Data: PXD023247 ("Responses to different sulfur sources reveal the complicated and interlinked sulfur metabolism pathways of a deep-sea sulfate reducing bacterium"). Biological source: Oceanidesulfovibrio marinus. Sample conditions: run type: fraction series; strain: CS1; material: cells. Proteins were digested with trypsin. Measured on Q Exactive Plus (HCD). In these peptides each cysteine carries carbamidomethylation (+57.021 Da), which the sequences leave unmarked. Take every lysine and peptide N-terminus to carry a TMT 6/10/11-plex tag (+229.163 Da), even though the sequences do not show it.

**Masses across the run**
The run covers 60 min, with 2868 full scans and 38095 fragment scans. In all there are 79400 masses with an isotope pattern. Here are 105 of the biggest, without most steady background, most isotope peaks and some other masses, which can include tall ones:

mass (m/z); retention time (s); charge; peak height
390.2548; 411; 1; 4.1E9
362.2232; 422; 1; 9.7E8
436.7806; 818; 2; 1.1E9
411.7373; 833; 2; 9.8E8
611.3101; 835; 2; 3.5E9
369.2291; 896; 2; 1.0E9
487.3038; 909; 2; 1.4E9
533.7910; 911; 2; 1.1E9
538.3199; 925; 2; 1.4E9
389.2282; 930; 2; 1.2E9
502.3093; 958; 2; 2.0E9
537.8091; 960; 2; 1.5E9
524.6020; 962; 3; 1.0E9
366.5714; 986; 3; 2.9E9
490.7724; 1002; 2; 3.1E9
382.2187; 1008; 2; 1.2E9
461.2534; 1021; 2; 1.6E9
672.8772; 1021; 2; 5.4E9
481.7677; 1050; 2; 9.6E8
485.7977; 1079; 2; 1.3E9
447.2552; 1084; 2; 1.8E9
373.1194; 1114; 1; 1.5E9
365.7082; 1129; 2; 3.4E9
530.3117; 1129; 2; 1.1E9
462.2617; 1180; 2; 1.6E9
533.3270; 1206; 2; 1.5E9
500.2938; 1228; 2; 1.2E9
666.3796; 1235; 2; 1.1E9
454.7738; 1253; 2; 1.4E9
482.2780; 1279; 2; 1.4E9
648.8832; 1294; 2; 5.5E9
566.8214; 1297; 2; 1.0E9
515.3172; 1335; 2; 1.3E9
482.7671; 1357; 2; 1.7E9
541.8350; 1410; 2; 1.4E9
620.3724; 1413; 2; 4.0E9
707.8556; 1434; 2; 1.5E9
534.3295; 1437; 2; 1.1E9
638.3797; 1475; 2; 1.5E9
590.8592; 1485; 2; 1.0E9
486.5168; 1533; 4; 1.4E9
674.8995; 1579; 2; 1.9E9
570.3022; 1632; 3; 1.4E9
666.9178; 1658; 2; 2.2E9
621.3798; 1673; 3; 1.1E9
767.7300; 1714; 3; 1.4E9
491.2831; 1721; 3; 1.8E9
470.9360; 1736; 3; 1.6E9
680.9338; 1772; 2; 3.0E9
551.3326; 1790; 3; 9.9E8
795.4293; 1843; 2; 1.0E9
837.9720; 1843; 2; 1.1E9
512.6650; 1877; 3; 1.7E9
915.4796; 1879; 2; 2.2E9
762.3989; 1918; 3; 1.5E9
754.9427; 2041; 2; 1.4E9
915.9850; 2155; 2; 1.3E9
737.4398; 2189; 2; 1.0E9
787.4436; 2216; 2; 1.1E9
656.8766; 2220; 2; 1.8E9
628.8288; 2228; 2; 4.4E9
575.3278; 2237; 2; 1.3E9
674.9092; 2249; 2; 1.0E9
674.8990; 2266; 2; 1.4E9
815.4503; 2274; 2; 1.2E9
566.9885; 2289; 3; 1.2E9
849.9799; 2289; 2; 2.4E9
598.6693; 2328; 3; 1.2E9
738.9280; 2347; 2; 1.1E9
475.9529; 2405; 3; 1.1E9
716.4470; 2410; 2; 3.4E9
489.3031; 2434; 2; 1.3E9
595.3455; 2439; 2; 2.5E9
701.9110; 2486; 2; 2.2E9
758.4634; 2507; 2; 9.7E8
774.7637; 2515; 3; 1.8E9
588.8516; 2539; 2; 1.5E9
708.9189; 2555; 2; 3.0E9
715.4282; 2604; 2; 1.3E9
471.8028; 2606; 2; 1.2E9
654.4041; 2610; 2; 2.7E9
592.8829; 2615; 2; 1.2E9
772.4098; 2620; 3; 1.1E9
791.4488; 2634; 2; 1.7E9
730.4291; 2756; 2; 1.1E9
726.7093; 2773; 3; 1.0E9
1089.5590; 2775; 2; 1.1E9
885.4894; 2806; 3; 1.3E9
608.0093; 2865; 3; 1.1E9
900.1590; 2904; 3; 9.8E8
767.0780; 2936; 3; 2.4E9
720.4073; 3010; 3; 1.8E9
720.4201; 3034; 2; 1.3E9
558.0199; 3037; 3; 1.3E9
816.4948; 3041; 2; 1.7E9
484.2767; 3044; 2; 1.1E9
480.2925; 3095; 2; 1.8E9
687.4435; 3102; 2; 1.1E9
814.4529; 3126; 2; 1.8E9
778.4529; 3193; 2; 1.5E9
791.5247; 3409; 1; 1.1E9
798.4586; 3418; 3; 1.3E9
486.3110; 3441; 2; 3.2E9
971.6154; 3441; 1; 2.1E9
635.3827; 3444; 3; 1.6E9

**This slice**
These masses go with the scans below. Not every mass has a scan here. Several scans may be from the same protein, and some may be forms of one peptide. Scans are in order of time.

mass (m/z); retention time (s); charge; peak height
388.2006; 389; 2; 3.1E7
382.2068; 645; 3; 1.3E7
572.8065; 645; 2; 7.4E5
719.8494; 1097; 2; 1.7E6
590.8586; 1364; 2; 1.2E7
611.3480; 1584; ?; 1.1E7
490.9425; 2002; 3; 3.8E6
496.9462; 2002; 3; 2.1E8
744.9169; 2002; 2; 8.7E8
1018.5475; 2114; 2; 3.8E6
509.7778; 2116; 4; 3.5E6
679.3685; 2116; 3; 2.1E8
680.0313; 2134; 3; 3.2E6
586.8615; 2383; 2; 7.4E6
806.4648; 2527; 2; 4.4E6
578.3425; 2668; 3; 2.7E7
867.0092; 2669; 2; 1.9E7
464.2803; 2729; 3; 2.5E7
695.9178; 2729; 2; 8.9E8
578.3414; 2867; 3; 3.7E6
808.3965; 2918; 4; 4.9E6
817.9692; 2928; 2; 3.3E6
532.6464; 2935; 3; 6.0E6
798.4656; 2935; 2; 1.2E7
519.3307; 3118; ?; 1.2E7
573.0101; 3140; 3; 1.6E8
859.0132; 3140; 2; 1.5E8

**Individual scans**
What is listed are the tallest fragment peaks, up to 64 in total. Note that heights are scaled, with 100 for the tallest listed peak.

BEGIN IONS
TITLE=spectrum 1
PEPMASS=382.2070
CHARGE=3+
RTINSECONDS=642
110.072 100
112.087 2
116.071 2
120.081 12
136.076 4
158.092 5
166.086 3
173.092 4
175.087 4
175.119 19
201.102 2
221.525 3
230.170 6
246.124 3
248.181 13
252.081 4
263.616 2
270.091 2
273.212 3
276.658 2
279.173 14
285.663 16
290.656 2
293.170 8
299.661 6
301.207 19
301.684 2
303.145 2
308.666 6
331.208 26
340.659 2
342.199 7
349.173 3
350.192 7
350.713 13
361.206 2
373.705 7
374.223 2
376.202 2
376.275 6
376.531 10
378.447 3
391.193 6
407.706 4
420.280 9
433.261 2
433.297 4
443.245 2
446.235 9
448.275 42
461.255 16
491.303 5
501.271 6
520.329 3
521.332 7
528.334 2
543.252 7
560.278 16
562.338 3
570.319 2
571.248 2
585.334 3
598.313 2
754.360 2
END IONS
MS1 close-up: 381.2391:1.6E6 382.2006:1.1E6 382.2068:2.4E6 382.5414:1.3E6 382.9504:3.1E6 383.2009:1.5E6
Assignments: [(175.119, "y1"), (331.208, "y3"), (446.235, "y4"), (560.278, "y5"), (349.173, "y6++"), (301.207, "b1"), (448.275, "b2"), (585.334, "b3"), (293.170, "b3++"), (350.192, "b4++"), (407.706, "b5++"), (158.092, "y1-NH3"), (543.252, "y5-NH3"), (340.659, "y6-NH3++"), (273.212, "a1"), (420.280, "a2"), (376.202, "p-H2O+++"), (376.531, "p-NH3+++"), (110.072, "immonium H"), (112.087, "immonium R-NH3"), (120.081, "immonium F"), (230.170, "intact tag")]
Assignment: AFHNDGVR (prob. 99%)
Source protein: L,D-transpeptidase catalytic domain (E8L03_10390, A0ABX6NGZ4)

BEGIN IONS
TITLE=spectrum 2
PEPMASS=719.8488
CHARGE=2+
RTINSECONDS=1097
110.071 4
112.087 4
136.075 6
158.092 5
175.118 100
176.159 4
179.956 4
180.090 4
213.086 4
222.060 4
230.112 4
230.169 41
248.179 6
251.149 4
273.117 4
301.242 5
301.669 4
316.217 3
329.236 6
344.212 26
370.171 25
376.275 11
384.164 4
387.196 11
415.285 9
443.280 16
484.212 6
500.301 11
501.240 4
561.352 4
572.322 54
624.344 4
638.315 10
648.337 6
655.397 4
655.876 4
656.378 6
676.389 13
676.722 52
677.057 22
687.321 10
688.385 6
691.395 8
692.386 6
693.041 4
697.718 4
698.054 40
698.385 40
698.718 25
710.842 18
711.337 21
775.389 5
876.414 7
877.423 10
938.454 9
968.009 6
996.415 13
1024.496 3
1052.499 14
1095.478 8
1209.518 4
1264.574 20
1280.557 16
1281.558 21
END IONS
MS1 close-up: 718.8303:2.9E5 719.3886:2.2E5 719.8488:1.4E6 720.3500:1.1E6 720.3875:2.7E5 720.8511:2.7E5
Assignments: [(175.118, "y1"), (387.196, "y3"), (501.240, "y4"), (996.415, "y8"), (1095.478, "y9"), (344.212, "b1"), (443.280, "b2"), (500.301, "b3"), (775.389, "b5"), (938.454, "b6"), (1052.499, "b7"), (1264.574, "b9"), (158.092, "y1-NH3"), (273.117, "y2-NH3"), (370.171, "y3-NH3"), (484.212, "y4-NH3"), (316.217, "a1"), (415.285, "a2"), (1024.496, "a7"), (710.842, "p-H2O++"), (711.337, "p-NH3++"), (112.087, "immonium R-NH3"), (136.075, "immonium Y"), (230.169, "intact tag")]
Assignment: NVGW[+31.9898]GYNPDR (prob. 90%)
Source protein: L,D-transpeptidase catalytic domain (E8L03_10390, A0ABX6NGZ4)

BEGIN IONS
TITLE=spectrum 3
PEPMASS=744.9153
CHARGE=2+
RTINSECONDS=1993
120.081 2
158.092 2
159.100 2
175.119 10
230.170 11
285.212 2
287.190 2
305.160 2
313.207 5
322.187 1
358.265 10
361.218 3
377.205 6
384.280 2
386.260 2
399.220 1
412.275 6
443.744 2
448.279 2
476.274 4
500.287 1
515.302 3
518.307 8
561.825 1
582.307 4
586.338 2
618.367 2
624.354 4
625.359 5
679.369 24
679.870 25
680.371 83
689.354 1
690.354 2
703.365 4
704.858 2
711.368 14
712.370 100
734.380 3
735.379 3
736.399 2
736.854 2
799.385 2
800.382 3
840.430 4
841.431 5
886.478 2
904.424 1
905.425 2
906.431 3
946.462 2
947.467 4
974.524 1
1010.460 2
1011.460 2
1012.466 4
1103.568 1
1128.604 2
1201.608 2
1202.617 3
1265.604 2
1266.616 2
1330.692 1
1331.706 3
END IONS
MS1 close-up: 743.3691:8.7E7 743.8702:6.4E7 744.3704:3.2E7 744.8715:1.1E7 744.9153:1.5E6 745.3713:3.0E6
Assignments: [(175.119, "y1"), (361.218, "y3"), (974.524, "y10"), (1103.568, "y11"), (287.190, "b1"), (386.260, "b2"), (515.302, "b3"), (586.338, "b4"), (886.478, "b8"), (1128.604, "b10"), (158.092, "y1-NH3"), (358.265, "a2"), (736.399, "p-NH3++"), (230.170, "intact tag")]
Assignment: GVEAASAALESVR (prob. 90%)
Source protein: 6,7-dimethyl-8-ribityllumazine synthase (ribH, A0ABX6NGA3)

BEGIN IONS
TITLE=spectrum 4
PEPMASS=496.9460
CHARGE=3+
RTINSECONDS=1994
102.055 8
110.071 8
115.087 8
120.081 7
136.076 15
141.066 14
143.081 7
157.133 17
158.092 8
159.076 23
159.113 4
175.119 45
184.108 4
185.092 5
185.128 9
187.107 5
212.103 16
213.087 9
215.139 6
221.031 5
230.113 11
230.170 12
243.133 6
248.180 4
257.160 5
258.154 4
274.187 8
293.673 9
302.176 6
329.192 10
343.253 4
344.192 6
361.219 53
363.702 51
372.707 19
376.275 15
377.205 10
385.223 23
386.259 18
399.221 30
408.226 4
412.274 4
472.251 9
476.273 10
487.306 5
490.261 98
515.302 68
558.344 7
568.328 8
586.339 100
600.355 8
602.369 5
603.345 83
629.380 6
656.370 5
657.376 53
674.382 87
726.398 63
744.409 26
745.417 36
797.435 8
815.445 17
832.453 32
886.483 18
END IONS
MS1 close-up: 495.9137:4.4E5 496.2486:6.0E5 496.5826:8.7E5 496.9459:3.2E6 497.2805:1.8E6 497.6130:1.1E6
The same neutral mass as scan 3, at another charge and at about the same time. Recurring here: scan 3's b2, b3, b4, b8, y1 and y3.
Assignments: [(175.119, "y1"), (274.187, "y2"), (361.219, "y3"), (490.261, "y4"), (603.345, "y5"), (302.176, "y5++"), (674.382, "y6"), (745.417, "y7"), (832.453, "y8"), (386.259, "b2"), (515.302, "b3"), (586.339, "b4"), (657.376, "b5"), (744.409, "b6"), (815.445, "b7"), (886.483, "b8"), (158.092, "y1-NH3"), (257.160, "y2-NH3"), (344.192, "y3-NH3"), (472.251, "y4-H2O"), (656.370, "y6-H2O"), (568.328, "b4-H2O"), (726.398, "b6-H2O"), (797.435, "b7-H2O"), (487.306, "a3"), (558.344, "a4"), (629.380, "a5"), (115.087, "internal-AA-CO"), (141.066, "internal-AS-H2O"), (143.081, "internal-AA"), (157.133, "internal-AL-CO"), (159.076, "internal-AS"), (159.113, "internal-SV-CO"), (185.128, "internal-AL"), (187.107, "internal-SV"), (212.103, "internal-AAS-H2O"), (215.139, "internal-LE-CO"), (230.113, "internal-AAS"), (243.133, "internal-LE"), (102.055, "immonium E"), (230.170, "intact tag")]
Assignment: GVEAASAALESVR (prob. 99%)
Source protein: 6,7-dimethyl-8-ribityllumazine synthase (ribH, A0ABX6NGA3)

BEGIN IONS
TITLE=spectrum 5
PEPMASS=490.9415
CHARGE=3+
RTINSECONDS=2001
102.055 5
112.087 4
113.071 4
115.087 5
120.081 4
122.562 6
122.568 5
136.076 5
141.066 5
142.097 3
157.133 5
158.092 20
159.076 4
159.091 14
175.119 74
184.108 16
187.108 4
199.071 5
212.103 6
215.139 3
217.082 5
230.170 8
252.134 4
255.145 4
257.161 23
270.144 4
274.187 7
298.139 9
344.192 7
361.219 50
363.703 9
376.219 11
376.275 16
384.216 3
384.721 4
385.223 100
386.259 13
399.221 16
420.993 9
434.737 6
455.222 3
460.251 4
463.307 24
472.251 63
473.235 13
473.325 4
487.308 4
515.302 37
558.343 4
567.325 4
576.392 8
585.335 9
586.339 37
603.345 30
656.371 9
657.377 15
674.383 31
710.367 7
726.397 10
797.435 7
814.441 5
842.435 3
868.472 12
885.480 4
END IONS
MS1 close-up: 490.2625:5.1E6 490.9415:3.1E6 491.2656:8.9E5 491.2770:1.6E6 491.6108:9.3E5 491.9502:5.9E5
Relative to scan 3, the neutral mass is about 18.01 Da lighter. Shared peaks include scan 3's b2, b3, b4, y1 and y3. Shifted by that mass: that scan's b8 to 868.472.
Assignments: [(175.119, "y1"), (274.187, "y2"), (361.219, "y3"), (603.345, "y5"), (674.383, "y6"), (814.441, "y8"), (885.480, "y9"), (386.259, "b2"), (515.302, "b3"), (586.339, "b4"), (657.377, "b5"), (726.397, "b6"), (797.435, "b7"), (868.472, "b8"), (158.092, "y1-NH3"), (257.161, "y2-NH3"), (344.192, "y3-NH3"), (472.251, "y4-H2O"), (473.235, "y4-NH3"), (585.335, "y5-H2O"), (656.371, "y6-H2O"), (487.308, "a3"), (558.343, "a4"), (113.071, "internal-AS[-18.0106]-CO"), (141.066, "internal-AS[-18.0106]"), (187.108, "internal-SV"), (199.071, "internal-ES-H2O"), (212.103, "internal-AAS[-18.0106]"), (217.082, "internal-ES"), (102.055, "immonium E"), (112.087, "immonium R-NH3"), (230.170, "intact tag")]
Assignment: GVEAAS[-18.0106]AALESVR (prob. 90%)
Source protein: 6,7-dimethyl-8-ribityllumazine synthase (ribH, A0ABX6NGA3)

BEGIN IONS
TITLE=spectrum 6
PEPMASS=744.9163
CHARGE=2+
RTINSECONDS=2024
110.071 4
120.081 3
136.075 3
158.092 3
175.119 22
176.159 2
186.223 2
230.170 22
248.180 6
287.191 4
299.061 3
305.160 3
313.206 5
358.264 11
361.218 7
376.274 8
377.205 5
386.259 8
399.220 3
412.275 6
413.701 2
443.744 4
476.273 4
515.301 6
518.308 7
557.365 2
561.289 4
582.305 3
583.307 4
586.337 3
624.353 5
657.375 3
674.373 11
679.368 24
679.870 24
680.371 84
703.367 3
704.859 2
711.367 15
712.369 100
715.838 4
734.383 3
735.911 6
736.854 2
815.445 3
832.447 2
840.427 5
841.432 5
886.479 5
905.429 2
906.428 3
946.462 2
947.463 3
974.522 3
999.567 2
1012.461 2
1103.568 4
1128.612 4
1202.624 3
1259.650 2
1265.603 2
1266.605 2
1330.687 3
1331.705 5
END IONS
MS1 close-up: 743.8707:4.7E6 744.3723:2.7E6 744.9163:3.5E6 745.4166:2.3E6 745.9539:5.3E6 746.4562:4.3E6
The same neutral mass as scan 4, in a different charge state. Shared peaks include scan 4's b3, b4, b5, b7, b8, y1, y3 and y8.
Assignments: [(175.119, "y1"), (361.218, "y3"), (832.447, "y8"), (974.522, "y10"), (1103.568, "y11"), (1202.624, "y12"), (287.191, "b1"), (386.259, "b2"), (515.301, "b3"), (586.337, "b4"), (657.375, "b5"), (815.445, "b7"), (886.479, "b8"), (999.567, "b9"), (1128.612, "b10"), (158.092, "y1-NH3"), (358.264, "a2"), (735.911, "p-H2O++"), (230.170, "intact tag")]
Assignment: GVEAASAALESVR (prob. 99%)
Source protein: 6,7-dimethyl-8-ribityllumazine synthase (ribH, A0ABX6NGA3)

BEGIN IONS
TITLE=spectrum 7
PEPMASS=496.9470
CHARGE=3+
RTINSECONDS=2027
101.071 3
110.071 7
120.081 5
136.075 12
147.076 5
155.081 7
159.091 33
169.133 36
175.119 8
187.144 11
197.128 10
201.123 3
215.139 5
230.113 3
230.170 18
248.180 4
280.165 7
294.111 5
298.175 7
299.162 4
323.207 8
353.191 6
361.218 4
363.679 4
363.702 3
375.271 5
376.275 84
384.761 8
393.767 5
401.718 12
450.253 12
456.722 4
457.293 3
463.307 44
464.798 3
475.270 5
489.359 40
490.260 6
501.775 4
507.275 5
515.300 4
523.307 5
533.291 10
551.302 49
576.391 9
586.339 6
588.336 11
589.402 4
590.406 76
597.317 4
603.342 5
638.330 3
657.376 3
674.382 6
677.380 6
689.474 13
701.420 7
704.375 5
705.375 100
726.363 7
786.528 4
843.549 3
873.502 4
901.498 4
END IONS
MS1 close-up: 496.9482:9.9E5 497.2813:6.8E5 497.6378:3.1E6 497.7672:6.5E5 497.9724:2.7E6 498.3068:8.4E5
Same neutral mass as scan 6, in a different charge state and at about the same time. Recurring here: scan 6's b3, b4, b5, y1 and y3.
Assignments: [(175.119, "y1"), (361.218, "y3"), (490.260, "y4"), (603.342, "y5"), (674.382, "y6"), (515.300, "b3"), (586.339, "b4"), (657.376, "b5"), (230.170, "intact tag")]
Assignment: GVEAASAALESVR (prob. 90%)
Source protein: 6,7-dimethyl-8-ribityllumazine synthase (ribH, A0ABX6NGA3)
Probably co-isolated: GYTPGPVTIK (3+), giving y1 376.275, b2 450.253, y2 489.359, b3 551.302, y3 590.406, y4 689.474, b5 705.375, y5 786.528, y6 843.549, b7 901.498

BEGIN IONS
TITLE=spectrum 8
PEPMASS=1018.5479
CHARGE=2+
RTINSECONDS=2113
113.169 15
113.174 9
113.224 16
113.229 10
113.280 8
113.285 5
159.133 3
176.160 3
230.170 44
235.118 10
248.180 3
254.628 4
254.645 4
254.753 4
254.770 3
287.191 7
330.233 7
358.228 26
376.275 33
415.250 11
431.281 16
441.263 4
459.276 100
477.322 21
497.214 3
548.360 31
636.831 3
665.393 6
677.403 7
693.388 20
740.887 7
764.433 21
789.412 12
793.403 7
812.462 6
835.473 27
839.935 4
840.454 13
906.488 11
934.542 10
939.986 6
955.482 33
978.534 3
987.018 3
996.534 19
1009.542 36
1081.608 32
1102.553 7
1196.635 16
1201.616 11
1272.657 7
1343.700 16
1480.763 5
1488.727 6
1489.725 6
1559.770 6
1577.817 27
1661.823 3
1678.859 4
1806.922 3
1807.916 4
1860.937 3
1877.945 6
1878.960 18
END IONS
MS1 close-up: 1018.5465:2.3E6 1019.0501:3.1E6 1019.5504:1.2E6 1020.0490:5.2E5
Assignments: [(376.275, "y1"), (477.322, "y2"), (548.360, "y3"), (677.403, "y4"), (764.433, "y5"), (835.473, "y6"), (934.542, "y7"), (1081.608, "y8"), (1196.635, "y9"), (1343.700, "y10"), (1480.763, "y11"), (740.887, "y11++"), (1577.817, "y12"), (789.412, "y12++"), (1678.859, "y13"), (839.935, "y13++"), (287.191, "b1"), (358.228, "b2"), (459.276, "b3"), (693.388, "b5"), (840.454, "b6"), (955.482, "b7"), (1102.553, "b8"), (1201.616, "b9"), (1272.657, "b10"), (636.831, "b10++"), (1488.727, "b12"), (1559.770, "b13"), (1661.823, "y13-NH3"), (441.263, "b3-H2O"), (330.233, "a2"), (431.281, "a3"), (665.393, "a5"), (812.462, "a6"), (1009.542, "p-H2O++"), (235.118, "internal-PH"), (497.214, "internal-PHFD"), (230.170, "intact tag"), (1489.725, "b12 M+1")]
Assignment: GATPHFDFVASEATK (prob. 99%)
Source protein: 6,7-dimethyl-8-ribityllumazine synthase (ribH, A0ABX6NGA3)

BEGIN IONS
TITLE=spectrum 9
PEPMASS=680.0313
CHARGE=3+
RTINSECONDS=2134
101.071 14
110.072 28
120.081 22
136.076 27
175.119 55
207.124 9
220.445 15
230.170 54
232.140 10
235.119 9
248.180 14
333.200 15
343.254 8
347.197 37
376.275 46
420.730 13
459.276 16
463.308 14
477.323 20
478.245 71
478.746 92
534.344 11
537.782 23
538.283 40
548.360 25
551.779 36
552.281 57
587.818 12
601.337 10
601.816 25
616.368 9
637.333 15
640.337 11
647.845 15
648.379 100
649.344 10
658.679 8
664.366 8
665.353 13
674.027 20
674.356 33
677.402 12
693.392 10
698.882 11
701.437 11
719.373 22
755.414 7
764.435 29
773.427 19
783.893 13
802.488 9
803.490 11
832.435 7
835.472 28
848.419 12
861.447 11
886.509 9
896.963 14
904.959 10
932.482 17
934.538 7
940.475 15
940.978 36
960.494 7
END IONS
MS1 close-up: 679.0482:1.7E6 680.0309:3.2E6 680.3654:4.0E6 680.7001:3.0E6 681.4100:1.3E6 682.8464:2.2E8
Assignments: [(376.275, "y1"), (477.323, "y2"), (548.360, "y3"), (677.402, "y4"), (764.435, "y5"), (835.472, "y6"), (934.538, "y7"), (459.276, "b3"), (693.392, "b5"), (347.197, "b5++"), (420.730, "b6++"), (478.245, "b7++"), (551.779, "b8++"), (110.072, "immonium H"), (120.081, "immonium F"), (230.170, "intact tag"), (478.746, "b7++ M+1"), (552.281, "b8++ M+1")]
Assignment: GATPHFDFVASEATK at M+2 (prob. 90%)
Source protein: 6,7-dimethyl-8-ribityllumazine synthase (ribH, A0ABX6NGA3)

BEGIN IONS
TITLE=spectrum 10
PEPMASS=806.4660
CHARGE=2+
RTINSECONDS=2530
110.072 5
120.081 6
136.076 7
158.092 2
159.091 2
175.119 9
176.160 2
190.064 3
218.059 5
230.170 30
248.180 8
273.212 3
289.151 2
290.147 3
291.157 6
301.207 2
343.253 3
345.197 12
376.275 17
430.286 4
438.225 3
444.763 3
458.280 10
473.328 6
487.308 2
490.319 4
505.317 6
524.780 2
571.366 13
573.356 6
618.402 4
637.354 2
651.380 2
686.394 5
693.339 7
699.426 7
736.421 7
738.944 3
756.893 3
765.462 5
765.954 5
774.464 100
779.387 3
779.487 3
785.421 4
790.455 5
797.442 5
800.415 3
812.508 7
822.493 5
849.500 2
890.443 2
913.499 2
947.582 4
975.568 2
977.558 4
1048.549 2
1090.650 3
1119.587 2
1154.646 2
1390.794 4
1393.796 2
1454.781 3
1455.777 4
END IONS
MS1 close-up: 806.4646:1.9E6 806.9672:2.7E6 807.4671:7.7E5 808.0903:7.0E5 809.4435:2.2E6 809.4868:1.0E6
Assignments: [(376.275, "y1"), (490.319, "y2"), (637.354, "y3"), (800.415, "y4"), (913.499, "y5"), (1154.646, "y7"), (345.197, "b1"), (458.280, "b2"), (571.366, "b3"), (699.426, "b4"), (812.508, "b5"), (975.568, "b6"), (573.356, "y3-CH4SO"), (736.421, "y4-CH4SO"), (849.500, "y5-CH4SO"), (977.558, "y6-CH4SO"), (1090.650, "y7-CH4SO"), (430.286, "a2"), (947.582, "a6"), (774.464, "p-CH4SO++"), (136.076, "immonium Y"), (230.170, "intact tag")]
Assignment: DIIQLYM[+15.9949]NK (prob. 99%)
Source protein: L,D-transpeptidase catalytic domain (E8L03_10390, A0ABX6NGZ4)

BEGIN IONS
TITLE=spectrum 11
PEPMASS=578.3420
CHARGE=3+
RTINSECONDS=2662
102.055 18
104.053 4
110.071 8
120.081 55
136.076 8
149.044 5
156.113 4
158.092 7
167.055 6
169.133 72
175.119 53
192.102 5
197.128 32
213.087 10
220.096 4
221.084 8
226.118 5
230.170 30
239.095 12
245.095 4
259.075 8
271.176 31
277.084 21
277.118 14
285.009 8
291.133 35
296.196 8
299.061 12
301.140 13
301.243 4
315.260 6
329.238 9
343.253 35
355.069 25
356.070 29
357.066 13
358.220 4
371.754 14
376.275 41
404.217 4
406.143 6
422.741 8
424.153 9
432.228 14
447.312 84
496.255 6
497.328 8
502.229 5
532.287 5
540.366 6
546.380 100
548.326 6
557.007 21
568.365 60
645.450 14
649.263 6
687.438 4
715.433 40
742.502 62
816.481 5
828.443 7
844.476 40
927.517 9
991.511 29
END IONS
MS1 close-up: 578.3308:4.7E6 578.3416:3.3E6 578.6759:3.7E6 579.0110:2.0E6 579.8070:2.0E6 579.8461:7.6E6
Assignments: [(376.275, "y1"), (447.312, "y2"), (546.380, "y3"), (645.450, "y4"), (742.502, "y5"), (371.754, "y5++"), (343.253, "b1"), (497.328, "b3"), (568.365, "b4"), (715.433, "b5"), (844.476, "b6"), (991.511, "b7"), (927.517, "b7-CH4SO"), (315.260, "a1"), (540.366, "a4"), (687.438, "a5"), (816.481, "a6"), (557.007, "p-CH4SO+++"), (169.133, "internal-PV-CO"), (197.128, "internal-PV"), (226.118, "internal-PGA"), (245.095, "internal-M[+15.9949]P"), (259.075, "internal-EM[+15.9949]-H2O"), (277.084, "internal-EM[+15.9949]"), (277.118, "internal-FE"), (296.196, "internal-PVV"), (406.143, "internal-FEM[+15.9949]-H2O"), (424.153, "internal-FEM[+15.9949]"), (502.229, "internal-PGAFE"), (649.263, "internal-PGAFEM[+15.9949]"), (102.055, "immonium E"), (104.053, "immonium M"), (120.081, "immonium F"), (230.170, "intact tag")]
Assignment: LPGAFEM[+15.9949]PVVAK (prob. 99%)
Source protein: 6,7-dimethyl-8-ribityllumazine synthase (ribH, A0ABX6NGA3)

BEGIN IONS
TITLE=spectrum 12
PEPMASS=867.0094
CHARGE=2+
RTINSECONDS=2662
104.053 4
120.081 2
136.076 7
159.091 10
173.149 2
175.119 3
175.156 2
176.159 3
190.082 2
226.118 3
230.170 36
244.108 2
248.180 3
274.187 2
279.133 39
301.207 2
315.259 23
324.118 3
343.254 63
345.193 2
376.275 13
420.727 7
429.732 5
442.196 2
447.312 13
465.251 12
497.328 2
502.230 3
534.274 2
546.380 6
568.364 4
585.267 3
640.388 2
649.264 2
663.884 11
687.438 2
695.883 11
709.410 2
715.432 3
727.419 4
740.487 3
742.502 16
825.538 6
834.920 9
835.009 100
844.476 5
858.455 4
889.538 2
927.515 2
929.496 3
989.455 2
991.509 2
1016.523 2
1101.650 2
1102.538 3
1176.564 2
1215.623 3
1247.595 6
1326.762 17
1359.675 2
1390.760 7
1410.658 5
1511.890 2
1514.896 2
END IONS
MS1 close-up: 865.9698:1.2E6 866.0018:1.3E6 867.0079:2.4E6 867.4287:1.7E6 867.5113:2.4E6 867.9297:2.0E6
Same neutral mass as scan 11, at another charge and at about the same time. Recurring here: that scan's b4, b5, b6, b7, y1, y2, y3 and y5.
Assignments: [(376.275, "y1"), (447.312, "y2"), (546.380, "y3"), (742.502, "y5"), (889.538, "y6"), (1390.760, "y11"), (695.883, "y11++"), (343.254, "b1"), (497.328, "b3"), (568.364, "b4"), (715.432, "b5"), (844.476, "b6"), (991.509, "b7"), (825.538, "y6-CH4SO"), (1101.650, "y8-CH4SO"), (1326.762, "y11-CH4SO"), (663.884, "y11-CH4SO++"), (927.515, "b7-CH4SO"), (315.259, "a1"), (687.438, "a5"), (835.009, "p-CH4SO++"), (226.118, "internal-PGA"), (502.230, "internal-PGAFE"), (649.264, "internal-PGAFEM[+15.9949]"), (104.053, "immonium M"), (120.081, "immonium F"), (230.170, "intact tag")]
Assignment: LPGAFEM[+15.9949]PVVAK (prob. 99%)
Source protein: 6,7-dimethyl-8-ribityllumazine synthase (ribH, A0ABX6NGA3)

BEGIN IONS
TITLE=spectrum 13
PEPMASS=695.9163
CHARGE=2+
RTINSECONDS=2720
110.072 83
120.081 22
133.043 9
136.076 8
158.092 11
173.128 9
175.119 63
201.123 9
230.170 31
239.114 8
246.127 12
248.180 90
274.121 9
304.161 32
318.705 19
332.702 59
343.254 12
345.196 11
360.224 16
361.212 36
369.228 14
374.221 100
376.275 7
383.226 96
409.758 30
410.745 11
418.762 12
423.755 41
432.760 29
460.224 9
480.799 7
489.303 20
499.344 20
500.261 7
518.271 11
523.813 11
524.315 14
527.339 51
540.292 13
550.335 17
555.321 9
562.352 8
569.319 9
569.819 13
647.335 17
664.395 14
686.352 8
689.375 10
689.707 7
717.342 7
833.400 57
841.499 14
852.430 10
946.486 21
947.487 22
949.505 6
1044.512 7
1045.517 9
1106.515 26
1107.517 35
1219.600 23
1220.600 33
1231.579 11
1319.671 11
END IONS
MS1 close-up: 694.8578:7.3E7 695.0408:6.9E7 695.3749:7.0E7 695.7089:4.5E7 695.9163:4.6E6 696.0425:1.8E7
Assignments: [(175.119, "y1"), (550.335, "y4"), (949.505, "y9"), (343.254, "b1"), (499.344, "b3"), (841.499, "b7"), (158.092, "y1-NH3"), (136.076, "immonium Y"), (230.170, "intact tag")]
Assignment: LVGGAVDYLVR (prob. 90%)
Source protein: 6,7-dimethyl-8-ribityllumazine synthase (ribH, A0ABX6NGA3)

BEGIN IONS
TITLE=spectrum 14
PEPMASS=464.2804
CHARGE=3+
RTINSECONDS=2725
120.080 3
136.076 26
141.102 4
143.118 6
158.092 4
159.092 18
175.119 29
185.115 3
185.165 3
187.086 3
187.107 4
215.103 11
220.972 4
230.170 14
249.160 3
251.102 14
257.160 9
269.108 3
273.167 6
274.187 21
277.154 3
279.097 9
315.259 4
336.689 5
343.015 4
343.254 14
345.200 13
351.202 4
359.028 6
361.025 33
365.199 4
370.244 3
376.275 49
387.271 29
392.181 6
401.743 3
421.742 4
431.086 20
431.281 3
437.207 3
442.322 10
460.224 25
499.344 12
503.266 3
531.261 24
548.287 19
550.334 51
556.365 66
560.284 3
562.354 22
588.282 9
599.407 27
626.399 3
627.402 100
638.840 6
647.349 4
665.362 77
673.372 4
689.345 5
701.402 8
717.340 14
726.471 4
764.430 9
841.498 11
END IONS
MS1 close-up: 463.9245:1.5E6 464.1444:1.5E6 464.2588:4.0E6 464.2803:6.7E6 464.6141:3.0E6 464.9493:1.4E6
The same neutral mass as scan 13, in a different charge state and at about the same time. Shared peaks include scan 13's b1, b3, b7, y1 and y4.
Assignments: [(175.119, "y1"), (274.187, "y2"), (387.271, "y3"), (550.334, "y4"), (665.362, "y5"), (764.430, "y6"), (343.254, "b1"), (442.322, "b2"), (499.344, "b3"), (556.365, "b4"), (627.402, "b5"), (726.471, "b6"), (841.498, "b7"), (158.092, "y1-NH3"), (257.160, "y2-NH3"), (370.244, "y3-NH3"), (647.349, "y5-H2O"), (315.259, "a1"), (599.407, "a5"), (187.107, "internal-VD-CO"), (215.103, "internal-VD"), (249.160, "internal-YL-CO"), (251.102, "internal-DY-CO"), (277.154, "internal-YL"), (279.097, "internal-DY"), (392.181, "internal-DYL"), (136.076, "immonium Y"), (230.170, "intact tag")]
Assignment: LVGGAVDYLVR (prob. 99%)
Source protein: 6,7-dimethyl-8-ribityllumazine synthase (ribH, A0ABX6NGA3)

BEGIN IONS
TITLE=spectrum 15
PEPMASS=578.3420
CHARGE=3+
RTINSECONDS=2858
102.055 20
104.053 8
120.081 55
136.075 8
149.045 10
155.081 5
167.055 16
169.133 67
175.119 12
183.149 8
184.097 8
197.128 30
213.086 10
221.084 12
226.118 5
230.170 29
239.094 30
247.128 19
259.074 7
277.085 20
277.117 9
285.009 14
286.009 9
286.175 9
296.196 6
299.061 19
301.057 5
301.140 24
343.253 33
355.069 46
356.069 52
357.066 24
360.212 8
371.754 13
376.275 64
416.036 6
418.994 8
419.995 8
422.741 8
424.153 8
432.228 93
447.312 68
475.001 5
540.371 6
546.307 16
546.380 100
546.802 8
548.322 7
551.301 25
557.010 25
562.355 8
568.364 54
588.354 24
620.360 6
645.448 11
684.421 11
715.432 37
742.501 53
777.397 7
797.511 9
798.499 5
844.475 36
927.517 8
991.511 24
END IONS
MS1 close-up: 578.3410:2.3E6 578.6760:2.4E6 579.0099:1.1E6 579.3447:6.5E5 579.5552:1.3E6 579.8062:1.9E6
Same precursor as scan 11, but 3 min later. Shared peaks include scan 11's b6, b7, y1, y2, y3, y4, y5 and y5++.
Assignments: [(376.275, "y1"), (447.312, "y2"), (546.380, "y3"), (645.448, "y4"), (742.501, "y5"), (371.754, "y5++"), (343.253, "b1"), (568.364, "b4"), (715.432, "b5"), (844.475, "b6"), (991.511, "b7"), (927.517, "b7-CH4SO"), (540.371, "a4"), (557.010, "p-CH4SO+++"), (226.118, "internal-PGA"), (296.196, "internal-PVV"), (424.153, "internal-FEM[+15.9949]"), (102.055, "immonium E"), (104.053, "immonium M"), (120.081, "immonium F"), (230.170, "intact tag")]
Assignment: LPGAFEM[+15.9949]PVVAK (prob. 99%)
Source protein: 6,7-dimethyl-8-ribityllumazine synthase (ribH, A0ABX6NGA3)

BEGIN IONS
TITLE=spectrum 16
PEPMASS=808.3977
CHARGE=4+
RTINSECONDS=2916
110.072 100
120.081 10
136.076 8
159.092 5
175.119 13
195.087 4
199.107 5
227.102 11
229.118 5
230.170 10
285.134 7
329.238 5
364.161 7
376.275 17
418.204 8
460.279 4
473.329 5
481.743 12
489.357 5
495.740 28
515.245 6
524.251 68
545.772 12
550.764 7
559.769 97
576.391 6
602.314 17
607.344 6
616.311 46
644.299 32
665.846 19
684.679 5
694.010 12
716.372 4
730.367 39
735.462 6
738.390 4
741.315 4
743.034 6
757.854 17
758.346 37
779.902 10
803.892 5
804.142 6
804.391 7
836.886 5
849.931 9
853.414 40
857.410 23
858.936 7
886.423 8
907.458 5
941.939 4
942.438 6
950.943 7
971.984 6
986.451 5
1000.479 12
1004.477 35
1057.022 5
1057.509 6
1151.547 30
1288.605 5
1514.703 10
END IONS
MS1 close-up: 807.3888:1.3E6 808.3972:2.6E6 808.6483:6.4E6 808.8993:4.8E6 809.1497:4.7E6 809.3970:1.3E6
Assignments: [(175.119, "y1"), (418.204, "y3"), (644.299, "y5"), (758.346, "y6"), (857.410, "y7"), (1004.477, "y8"), (1151.547, "y9"), (1288.605, "y10"), (1514.703, "y12"), (757.854, "y12++"), (836.886, "y14++"), (886.423, "y15++"), (950.943, "y16++"), (1000.479, "y17++"), (1057.022, "y18++"), (329.238, "b1"), (460.279, "b2"), (607.344, "b3"), (738.390, "b4"), (853.414, "b5"), (495.740, "b6++"), (524.251, "b7++"), (559.769, "b8++"), (616.311, "b9++"), (665.846, "b10++"), (730.367, "b11++"), (779.902, "b12++"), (858.936, "b14++"), (907.458, "b15++"), (971.984, "b16++"), (694.010, "b17+++"), (743.034, "b18+++"), (741.315, "y6-NH3"), (941.939, "y16-H2O++"), (942.438, "y16-NH3++"), (515.245, "b7-H2O++"), (550.764, "b8-H2O++"), (849.931, "b14-H2O++"), (803.892, "p-H2O++++"), (804.142, "p-NH3++++"), (195.087, "internal-HG"), (199.107, "internal-TP"), (227.102, "internal-PE"), (229.118, "internal-VE"), (285.134, "internal-HF"), (364.161, "internal-PEH"), (110.072, "immonium H"), (120.081, "immonium F"), (230.170, "intact tag"), (804.391, "p-NH3++++ M+1")]
Assignment: VMFMDHGAIVEVGTPEHFFVNPENER (prob. 99%)
Source protein: Amino acid ABC transporter ATP-binding protein (DQK91_19220, A0A6P1ZD02)

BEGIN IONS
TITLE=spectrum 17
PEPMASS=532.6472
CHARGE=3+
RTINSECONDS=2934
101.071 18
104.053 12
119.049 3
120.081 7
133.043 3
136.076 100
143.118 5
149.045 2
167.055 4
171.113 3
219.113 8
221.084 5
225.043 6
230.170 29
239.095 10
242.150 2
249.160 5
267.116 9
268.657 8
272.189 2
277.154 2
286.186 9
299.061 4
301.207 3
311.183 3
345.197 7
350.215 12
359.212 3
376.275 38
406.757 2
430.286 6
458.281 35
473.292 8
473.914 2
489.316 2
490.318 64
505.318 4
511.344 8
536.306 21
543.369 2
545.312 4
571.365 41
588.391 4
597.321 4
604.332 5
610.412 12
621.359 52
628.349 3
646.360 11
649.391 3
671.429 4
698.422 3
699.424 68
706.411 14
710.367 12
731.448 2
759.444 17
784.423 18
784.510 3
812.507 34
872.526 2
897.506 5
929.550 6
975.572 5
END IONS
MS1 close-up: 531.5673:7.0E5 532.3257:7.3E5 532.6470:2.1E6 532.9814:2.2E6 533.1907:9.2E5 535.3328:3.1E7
Relative to scan 10, this peptide measures about 16.00 Da lighter. Recurring here: that scan's b1, b2, b3, b4, b5, b6, y1 and y2. Shifted by that mass: that scan's y3 to 621.359, y4 to 784.423, y5 to 897.506.
Assignments: [(376.275, "y1"), (490.318, "y2"), (621.359, "y3"), (311.183, "y3++"), (784.423, "y4"), (897.506, "y5"), (345.197, "b1"), (458.281, "b2"), (571.365, "b3"), (699.424, "b4"), (812.507, "b5"), (975.572, "b6"), (473.292, "y2-NH3"), (604.332, "y3-NH3"), (430.286, "a2"), (543.369, "a3"), (671.429, "a4"), (784.510, "a5"), (242.150, "internal-IQ"), (249.160, "internal-LY-CO"), (277.154, "internal-LY"), (101.071, "immonium Q"), (104.053, "immonium M"), (136.076, "immonium Y"), (230.170, "intact tag")]
Assignment: DIIQLYMNK (prob. 99%)
Source protein: L,D-transpeptidase catalytic domain (E8L03_10390, A0ABX6NGZ4)

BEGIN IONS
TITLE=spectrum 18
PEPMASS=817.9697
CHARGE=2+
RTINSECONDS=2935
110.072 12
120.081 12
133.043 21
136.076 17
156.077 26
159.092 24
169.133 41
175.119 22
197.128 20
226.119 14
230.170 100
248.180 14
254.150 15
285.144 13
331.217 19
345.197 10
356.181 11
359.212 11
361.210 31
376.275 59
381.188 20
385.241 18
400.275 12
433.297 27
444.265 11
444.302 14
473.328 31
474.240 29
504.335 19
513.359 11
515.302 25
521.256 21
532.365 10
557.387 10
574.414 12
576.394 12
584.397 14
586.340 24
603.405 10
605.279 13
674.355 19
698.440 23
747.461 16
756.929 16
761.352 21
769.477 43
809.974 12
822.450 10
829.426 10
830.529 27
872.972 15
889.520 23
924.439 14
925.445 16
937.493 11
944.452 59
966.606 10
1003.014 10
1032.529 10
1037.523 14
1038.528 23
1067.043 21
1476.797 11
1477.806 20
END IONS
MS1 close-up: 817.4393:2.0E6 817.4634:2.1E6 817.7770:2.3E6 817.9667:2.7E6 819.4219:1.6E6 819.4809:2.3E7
Assignments: [(376.275, "y1"), (504.335, "y2"), (603.405, "y3"), (359.212, "b1"), (474.240, "b2"), (605.279, "b3"), (331.217, "a1"), (230.170, "intact tag")]
Assignment: EDMIAELVQK at M+1 (prob. 70%) or anything else (prob. 30%)
Source protein: L,D-transpeptidase catalytic domain (E8L03_10390, A0ABX6NGZ4), if the peptide is right

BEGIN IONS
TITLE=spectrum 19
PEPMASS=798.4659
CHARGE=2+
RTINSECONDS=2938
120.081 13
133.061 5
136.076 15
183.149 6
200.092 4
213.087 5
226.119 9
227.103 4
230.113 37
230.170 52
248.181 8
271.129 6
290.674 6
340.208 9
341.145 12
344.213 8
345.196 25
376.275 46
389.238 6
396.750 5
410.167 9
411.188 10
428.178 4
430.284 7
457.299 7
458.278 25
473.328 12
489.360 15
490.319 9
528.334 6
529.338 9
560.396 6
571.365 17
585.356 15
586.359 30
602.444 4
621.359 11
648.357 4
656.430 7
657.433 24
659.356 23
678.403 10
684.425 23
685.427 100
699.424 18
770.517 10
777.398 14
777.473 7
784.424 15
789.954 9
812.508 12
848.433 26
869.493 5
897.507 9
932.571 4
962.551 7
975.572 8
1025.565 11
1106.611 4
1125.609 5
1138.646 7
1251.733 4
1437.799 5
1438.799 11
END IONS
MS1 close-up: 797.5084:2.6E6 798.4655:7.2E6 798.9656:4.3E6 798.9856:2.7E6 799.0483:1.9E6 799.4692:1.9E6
Same neutral mass as scan 17, at another charge and at about the same time. Recurring here: scan 17's b4, b5, b6, y1, y2, y3, y4 and y5.
Assignments: [(376.275, "y1"), (490.319, "y2"), (621.359, "y3"), (784.424, "y4"), (897.507, "y5"), (1025.565, "y6"), (1138.646, "y7"), (1251.733, "y8"), (345.196, "b1"), (458.278, "b2"), (571.365, "b3"), (699.424, "b4"), (812.508, "b5"), (975.572, "b6"), (1106.611, "b7"), (430.284, "a2"), (789.954, "p-NH3++"), (136.076, "immonium Y"), (230.170, "intact tag")]
Assignment: DIIQLYMNK (prob. 99%)
Source protein: L,D-transpeptidase catalytic domain (E8L03_10390, A0ABX6NGZ4)

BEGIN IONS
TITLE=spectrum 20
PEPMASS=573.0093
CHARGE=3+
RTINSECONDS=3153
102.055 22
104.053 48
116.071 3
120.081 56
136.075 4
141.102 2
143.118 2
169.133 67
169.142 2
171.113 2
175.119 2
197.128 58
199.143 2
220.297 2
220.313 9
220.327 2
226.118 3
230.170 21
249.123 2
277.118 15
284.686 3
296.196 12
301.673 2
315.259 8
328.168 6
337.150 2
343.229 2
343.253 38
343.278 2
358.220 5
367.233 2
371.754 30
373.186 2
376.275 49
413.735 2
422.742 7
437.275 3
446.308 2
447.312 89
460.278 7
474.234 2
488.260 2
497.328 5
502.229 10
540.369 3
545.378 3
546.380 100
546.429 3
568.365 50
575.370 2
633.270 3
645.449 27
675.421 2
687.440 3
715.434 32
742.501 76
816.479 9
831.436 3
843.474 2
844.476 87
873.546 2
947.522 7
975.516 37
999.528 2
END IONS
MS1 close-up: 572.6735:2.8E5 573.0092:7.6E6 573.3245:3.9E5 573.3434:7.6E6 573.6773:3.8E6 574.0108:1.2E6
Relative to scan 11, the neutral mass is about 16.00 Da lighter. Shared peaks include scan 11's b5, b6, y1, y2, y3, y4, y5 and y5++. Shifted by that mass: that scan's b7 to 975.516.
Assignments: [(376.275, "y1"), (447.312, "y2"), (546.380, "y3"), (645.449, "y4"), (742.501, "y5"), (371.754, "y5++"), (873.546, "y6"), (437.275, "y6++"), (343.253, "b1"), (497.328, "b3"), (568.365, "b4"), (715.434, "b5"), (844.476, "b6"), (975.516, "b7"), (315.259, "a1"), (540.369, "a4"), (687.440, "a5"), (816.479, "a6"), (947.522, "a7"), (143.118, "internal-VA-CO"), (169.133, "internal-PV-CO"), (171.113, "internal-VA"), (197.128, "internal-PV"), (199.143, "internal-VV"), (226.118, "internal-PGA"), (249.123, "internal-FE-CO"), (277.118, "internal-FE"), (296.196, "internal-PVV"), (328.168, "internal-MPV"), (367.233, "internal-PVVA"), (373.186, "internal-PGAF"), (502.229, "internal-PGAFE"), (633.270, "internal-PGAFEM"), (102.055, "immonium E"), (104.053, "immonium M"), (120.081, "immonium F"), (230.170, "intact tag")]
Assignment: LPGAFEMPVVAK (prob. 99%)
Source protein: 6,7-dimethyl-8-ribityllumazine synthase (ribH, A0ABX6NGA3)

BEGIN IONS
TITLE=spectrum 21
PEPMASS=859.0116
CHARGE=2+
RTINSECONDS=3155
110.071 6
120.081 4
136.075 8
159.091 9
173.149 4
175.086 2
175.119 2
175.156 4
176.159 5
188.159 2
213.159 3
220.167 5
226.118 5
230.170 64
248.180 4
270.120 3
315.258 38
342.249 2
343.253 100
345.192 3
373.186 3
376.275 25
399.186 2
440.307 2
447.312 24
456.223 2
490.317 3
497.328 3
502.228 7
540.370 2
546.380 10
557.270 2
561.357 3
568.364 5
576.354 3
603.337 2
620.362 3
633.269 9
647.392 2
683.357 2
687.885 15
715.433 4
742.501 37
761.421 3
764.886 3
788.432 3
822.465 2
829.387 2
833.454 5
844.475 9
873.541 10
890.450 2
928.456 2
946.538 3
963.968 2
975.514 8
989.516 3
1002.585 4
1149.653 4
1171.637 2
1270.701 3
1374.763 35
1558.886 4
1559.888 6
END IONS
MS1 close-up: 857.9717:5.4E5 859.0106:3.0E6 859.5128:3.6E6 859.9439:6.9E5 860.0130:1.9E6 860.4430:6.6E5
Same neutral mass as scan 20, in a different charge state and at about the same time. Shared peaks include scan 20's b5, b6, b7, y1, y2, y3, y5 and y6.
Assignments: [(376.275, "y1"), (447.312, "y2"), (546.380, "y3"), (742.501, "y5"), (873.541, "y6"), (1002.585, "y7"), (1149.653, "y8"), (1374.763, "y11"), (687.885, "y11++"), (343.253, "b1"), (440.307, "b2"), (497.328, "b3"), (568.364, "b4"), (715.433, "b5"), (844.475, "b6"), (975.514, "b7"), (1171.637, "b9"), (1270.701, "b10"), (315.258, "a1"), (540.370, "a4"), (226.118, "internal-PGA"), (373.186, "internal-PGAF"), (502.228, "internal-PGAFE"), (633.269, "internal-PGAFEM"), (120.081, "immonium F"), (230.170, "intact tag")]
Assignment: LPGAFEMPVVAK (prob. 99%)
Source protein: 6,7-dimethyl-8-ribityllumazine synthase (ribH, A0ABX6NGA3)

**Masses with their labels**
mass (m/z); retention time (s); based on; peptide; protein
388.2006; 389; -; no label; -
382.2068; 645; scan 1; AFHNDGVR; L,D-transpeptidase catalytic domain (A0ABX6NGZ4)
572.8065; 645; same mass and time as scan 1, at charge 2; AFHNDGVR; L,D-transpeptidase catalytic domain (A0ABX6NGZ4)
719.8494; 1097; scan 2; NVGW[+31.9898]GYNPDR; L,D-transpeptidase catalytic domain (A0ABX6NGZ4)
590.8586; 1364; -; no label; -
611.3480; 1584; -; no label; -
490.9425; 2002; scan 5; GVEAAS[-18.0106]AALESVR; ribH
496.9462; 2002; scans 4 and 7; GVEAASAALESVR; ribH
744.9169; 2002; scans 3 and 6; GVEAASAALESVR; ribH
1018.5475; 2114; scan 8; GATPHFDFVASEATK; ribH
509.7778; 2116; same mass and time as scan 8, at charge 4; GATPHFDFVASEATK; ribH
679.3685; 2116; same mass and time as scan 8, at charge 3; GATPHFDFVASEATK; ribH
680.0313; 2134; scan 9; GATPHFDFVASEATK at M+2; ribH
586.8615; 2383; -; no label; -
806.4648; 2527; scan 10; DIIQLYM[+15.9949]NK; L,D-transpeptidase catalytic domain (A0ABX6NGZ4)
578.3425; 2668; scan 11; LPGAFEM[+15.9949]PVVAK; ribH
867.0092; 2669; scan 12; LPGAFEM[+15.9949]PVVAK; ribH
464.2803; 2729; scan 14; LVGGAVDYLVR; ribH
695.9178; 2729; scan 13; LVGGAVDYLVR; ribH
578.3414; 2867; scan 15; LPGAFEM[+15.9949]PVVAK; ribH
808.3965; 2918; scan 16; VMFMDHGAIVEVGTPEHFFVNPENER; Amino acid ABC transporter ATP-binding protein (A0A6P1ZD02)
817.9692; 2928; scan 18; EDMIAELVQK at M+1 (uncertain); L,D-transpeptidase catalytic domain (A0ABX6NGZ4), if the peptide is right
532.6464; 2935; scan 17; DIIQLYMNK; L,D-transpeptidase catalytic domain (A0ABX6NGZ4)
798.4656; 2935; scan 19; DIIQLYMNK; L,D-transpeptidase catalytic domain (A0ABX6NGZ4)
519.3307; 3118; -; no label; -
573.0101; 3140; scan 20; LPGAFEMPVVAK; ribH
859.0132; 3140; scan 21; LPGAFEMPVVAK; ribH

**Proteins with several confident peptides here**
- Scans 1, 2, 10, 17 and 19: 3 peptides of L,D-transpeptidase catalytic domain (E8L03_10390, A0ABX6NGZ4). These scans cover residues 132-140, 350-357 and 552-561 of its 567 residues. Scan 18 may belong here too.
- Scans 3, 4, 5, 6, 7, 8, 9, 11, 12, 13, 14, 15, 20 and 21: 4 peptides of 6,7-dimethyl-8-ribityllumazine synthase (ribH, A0ABX6NGA3). These scans cover residues 33-43, 56-67, 87-101 and 139-151 of its 156 residues.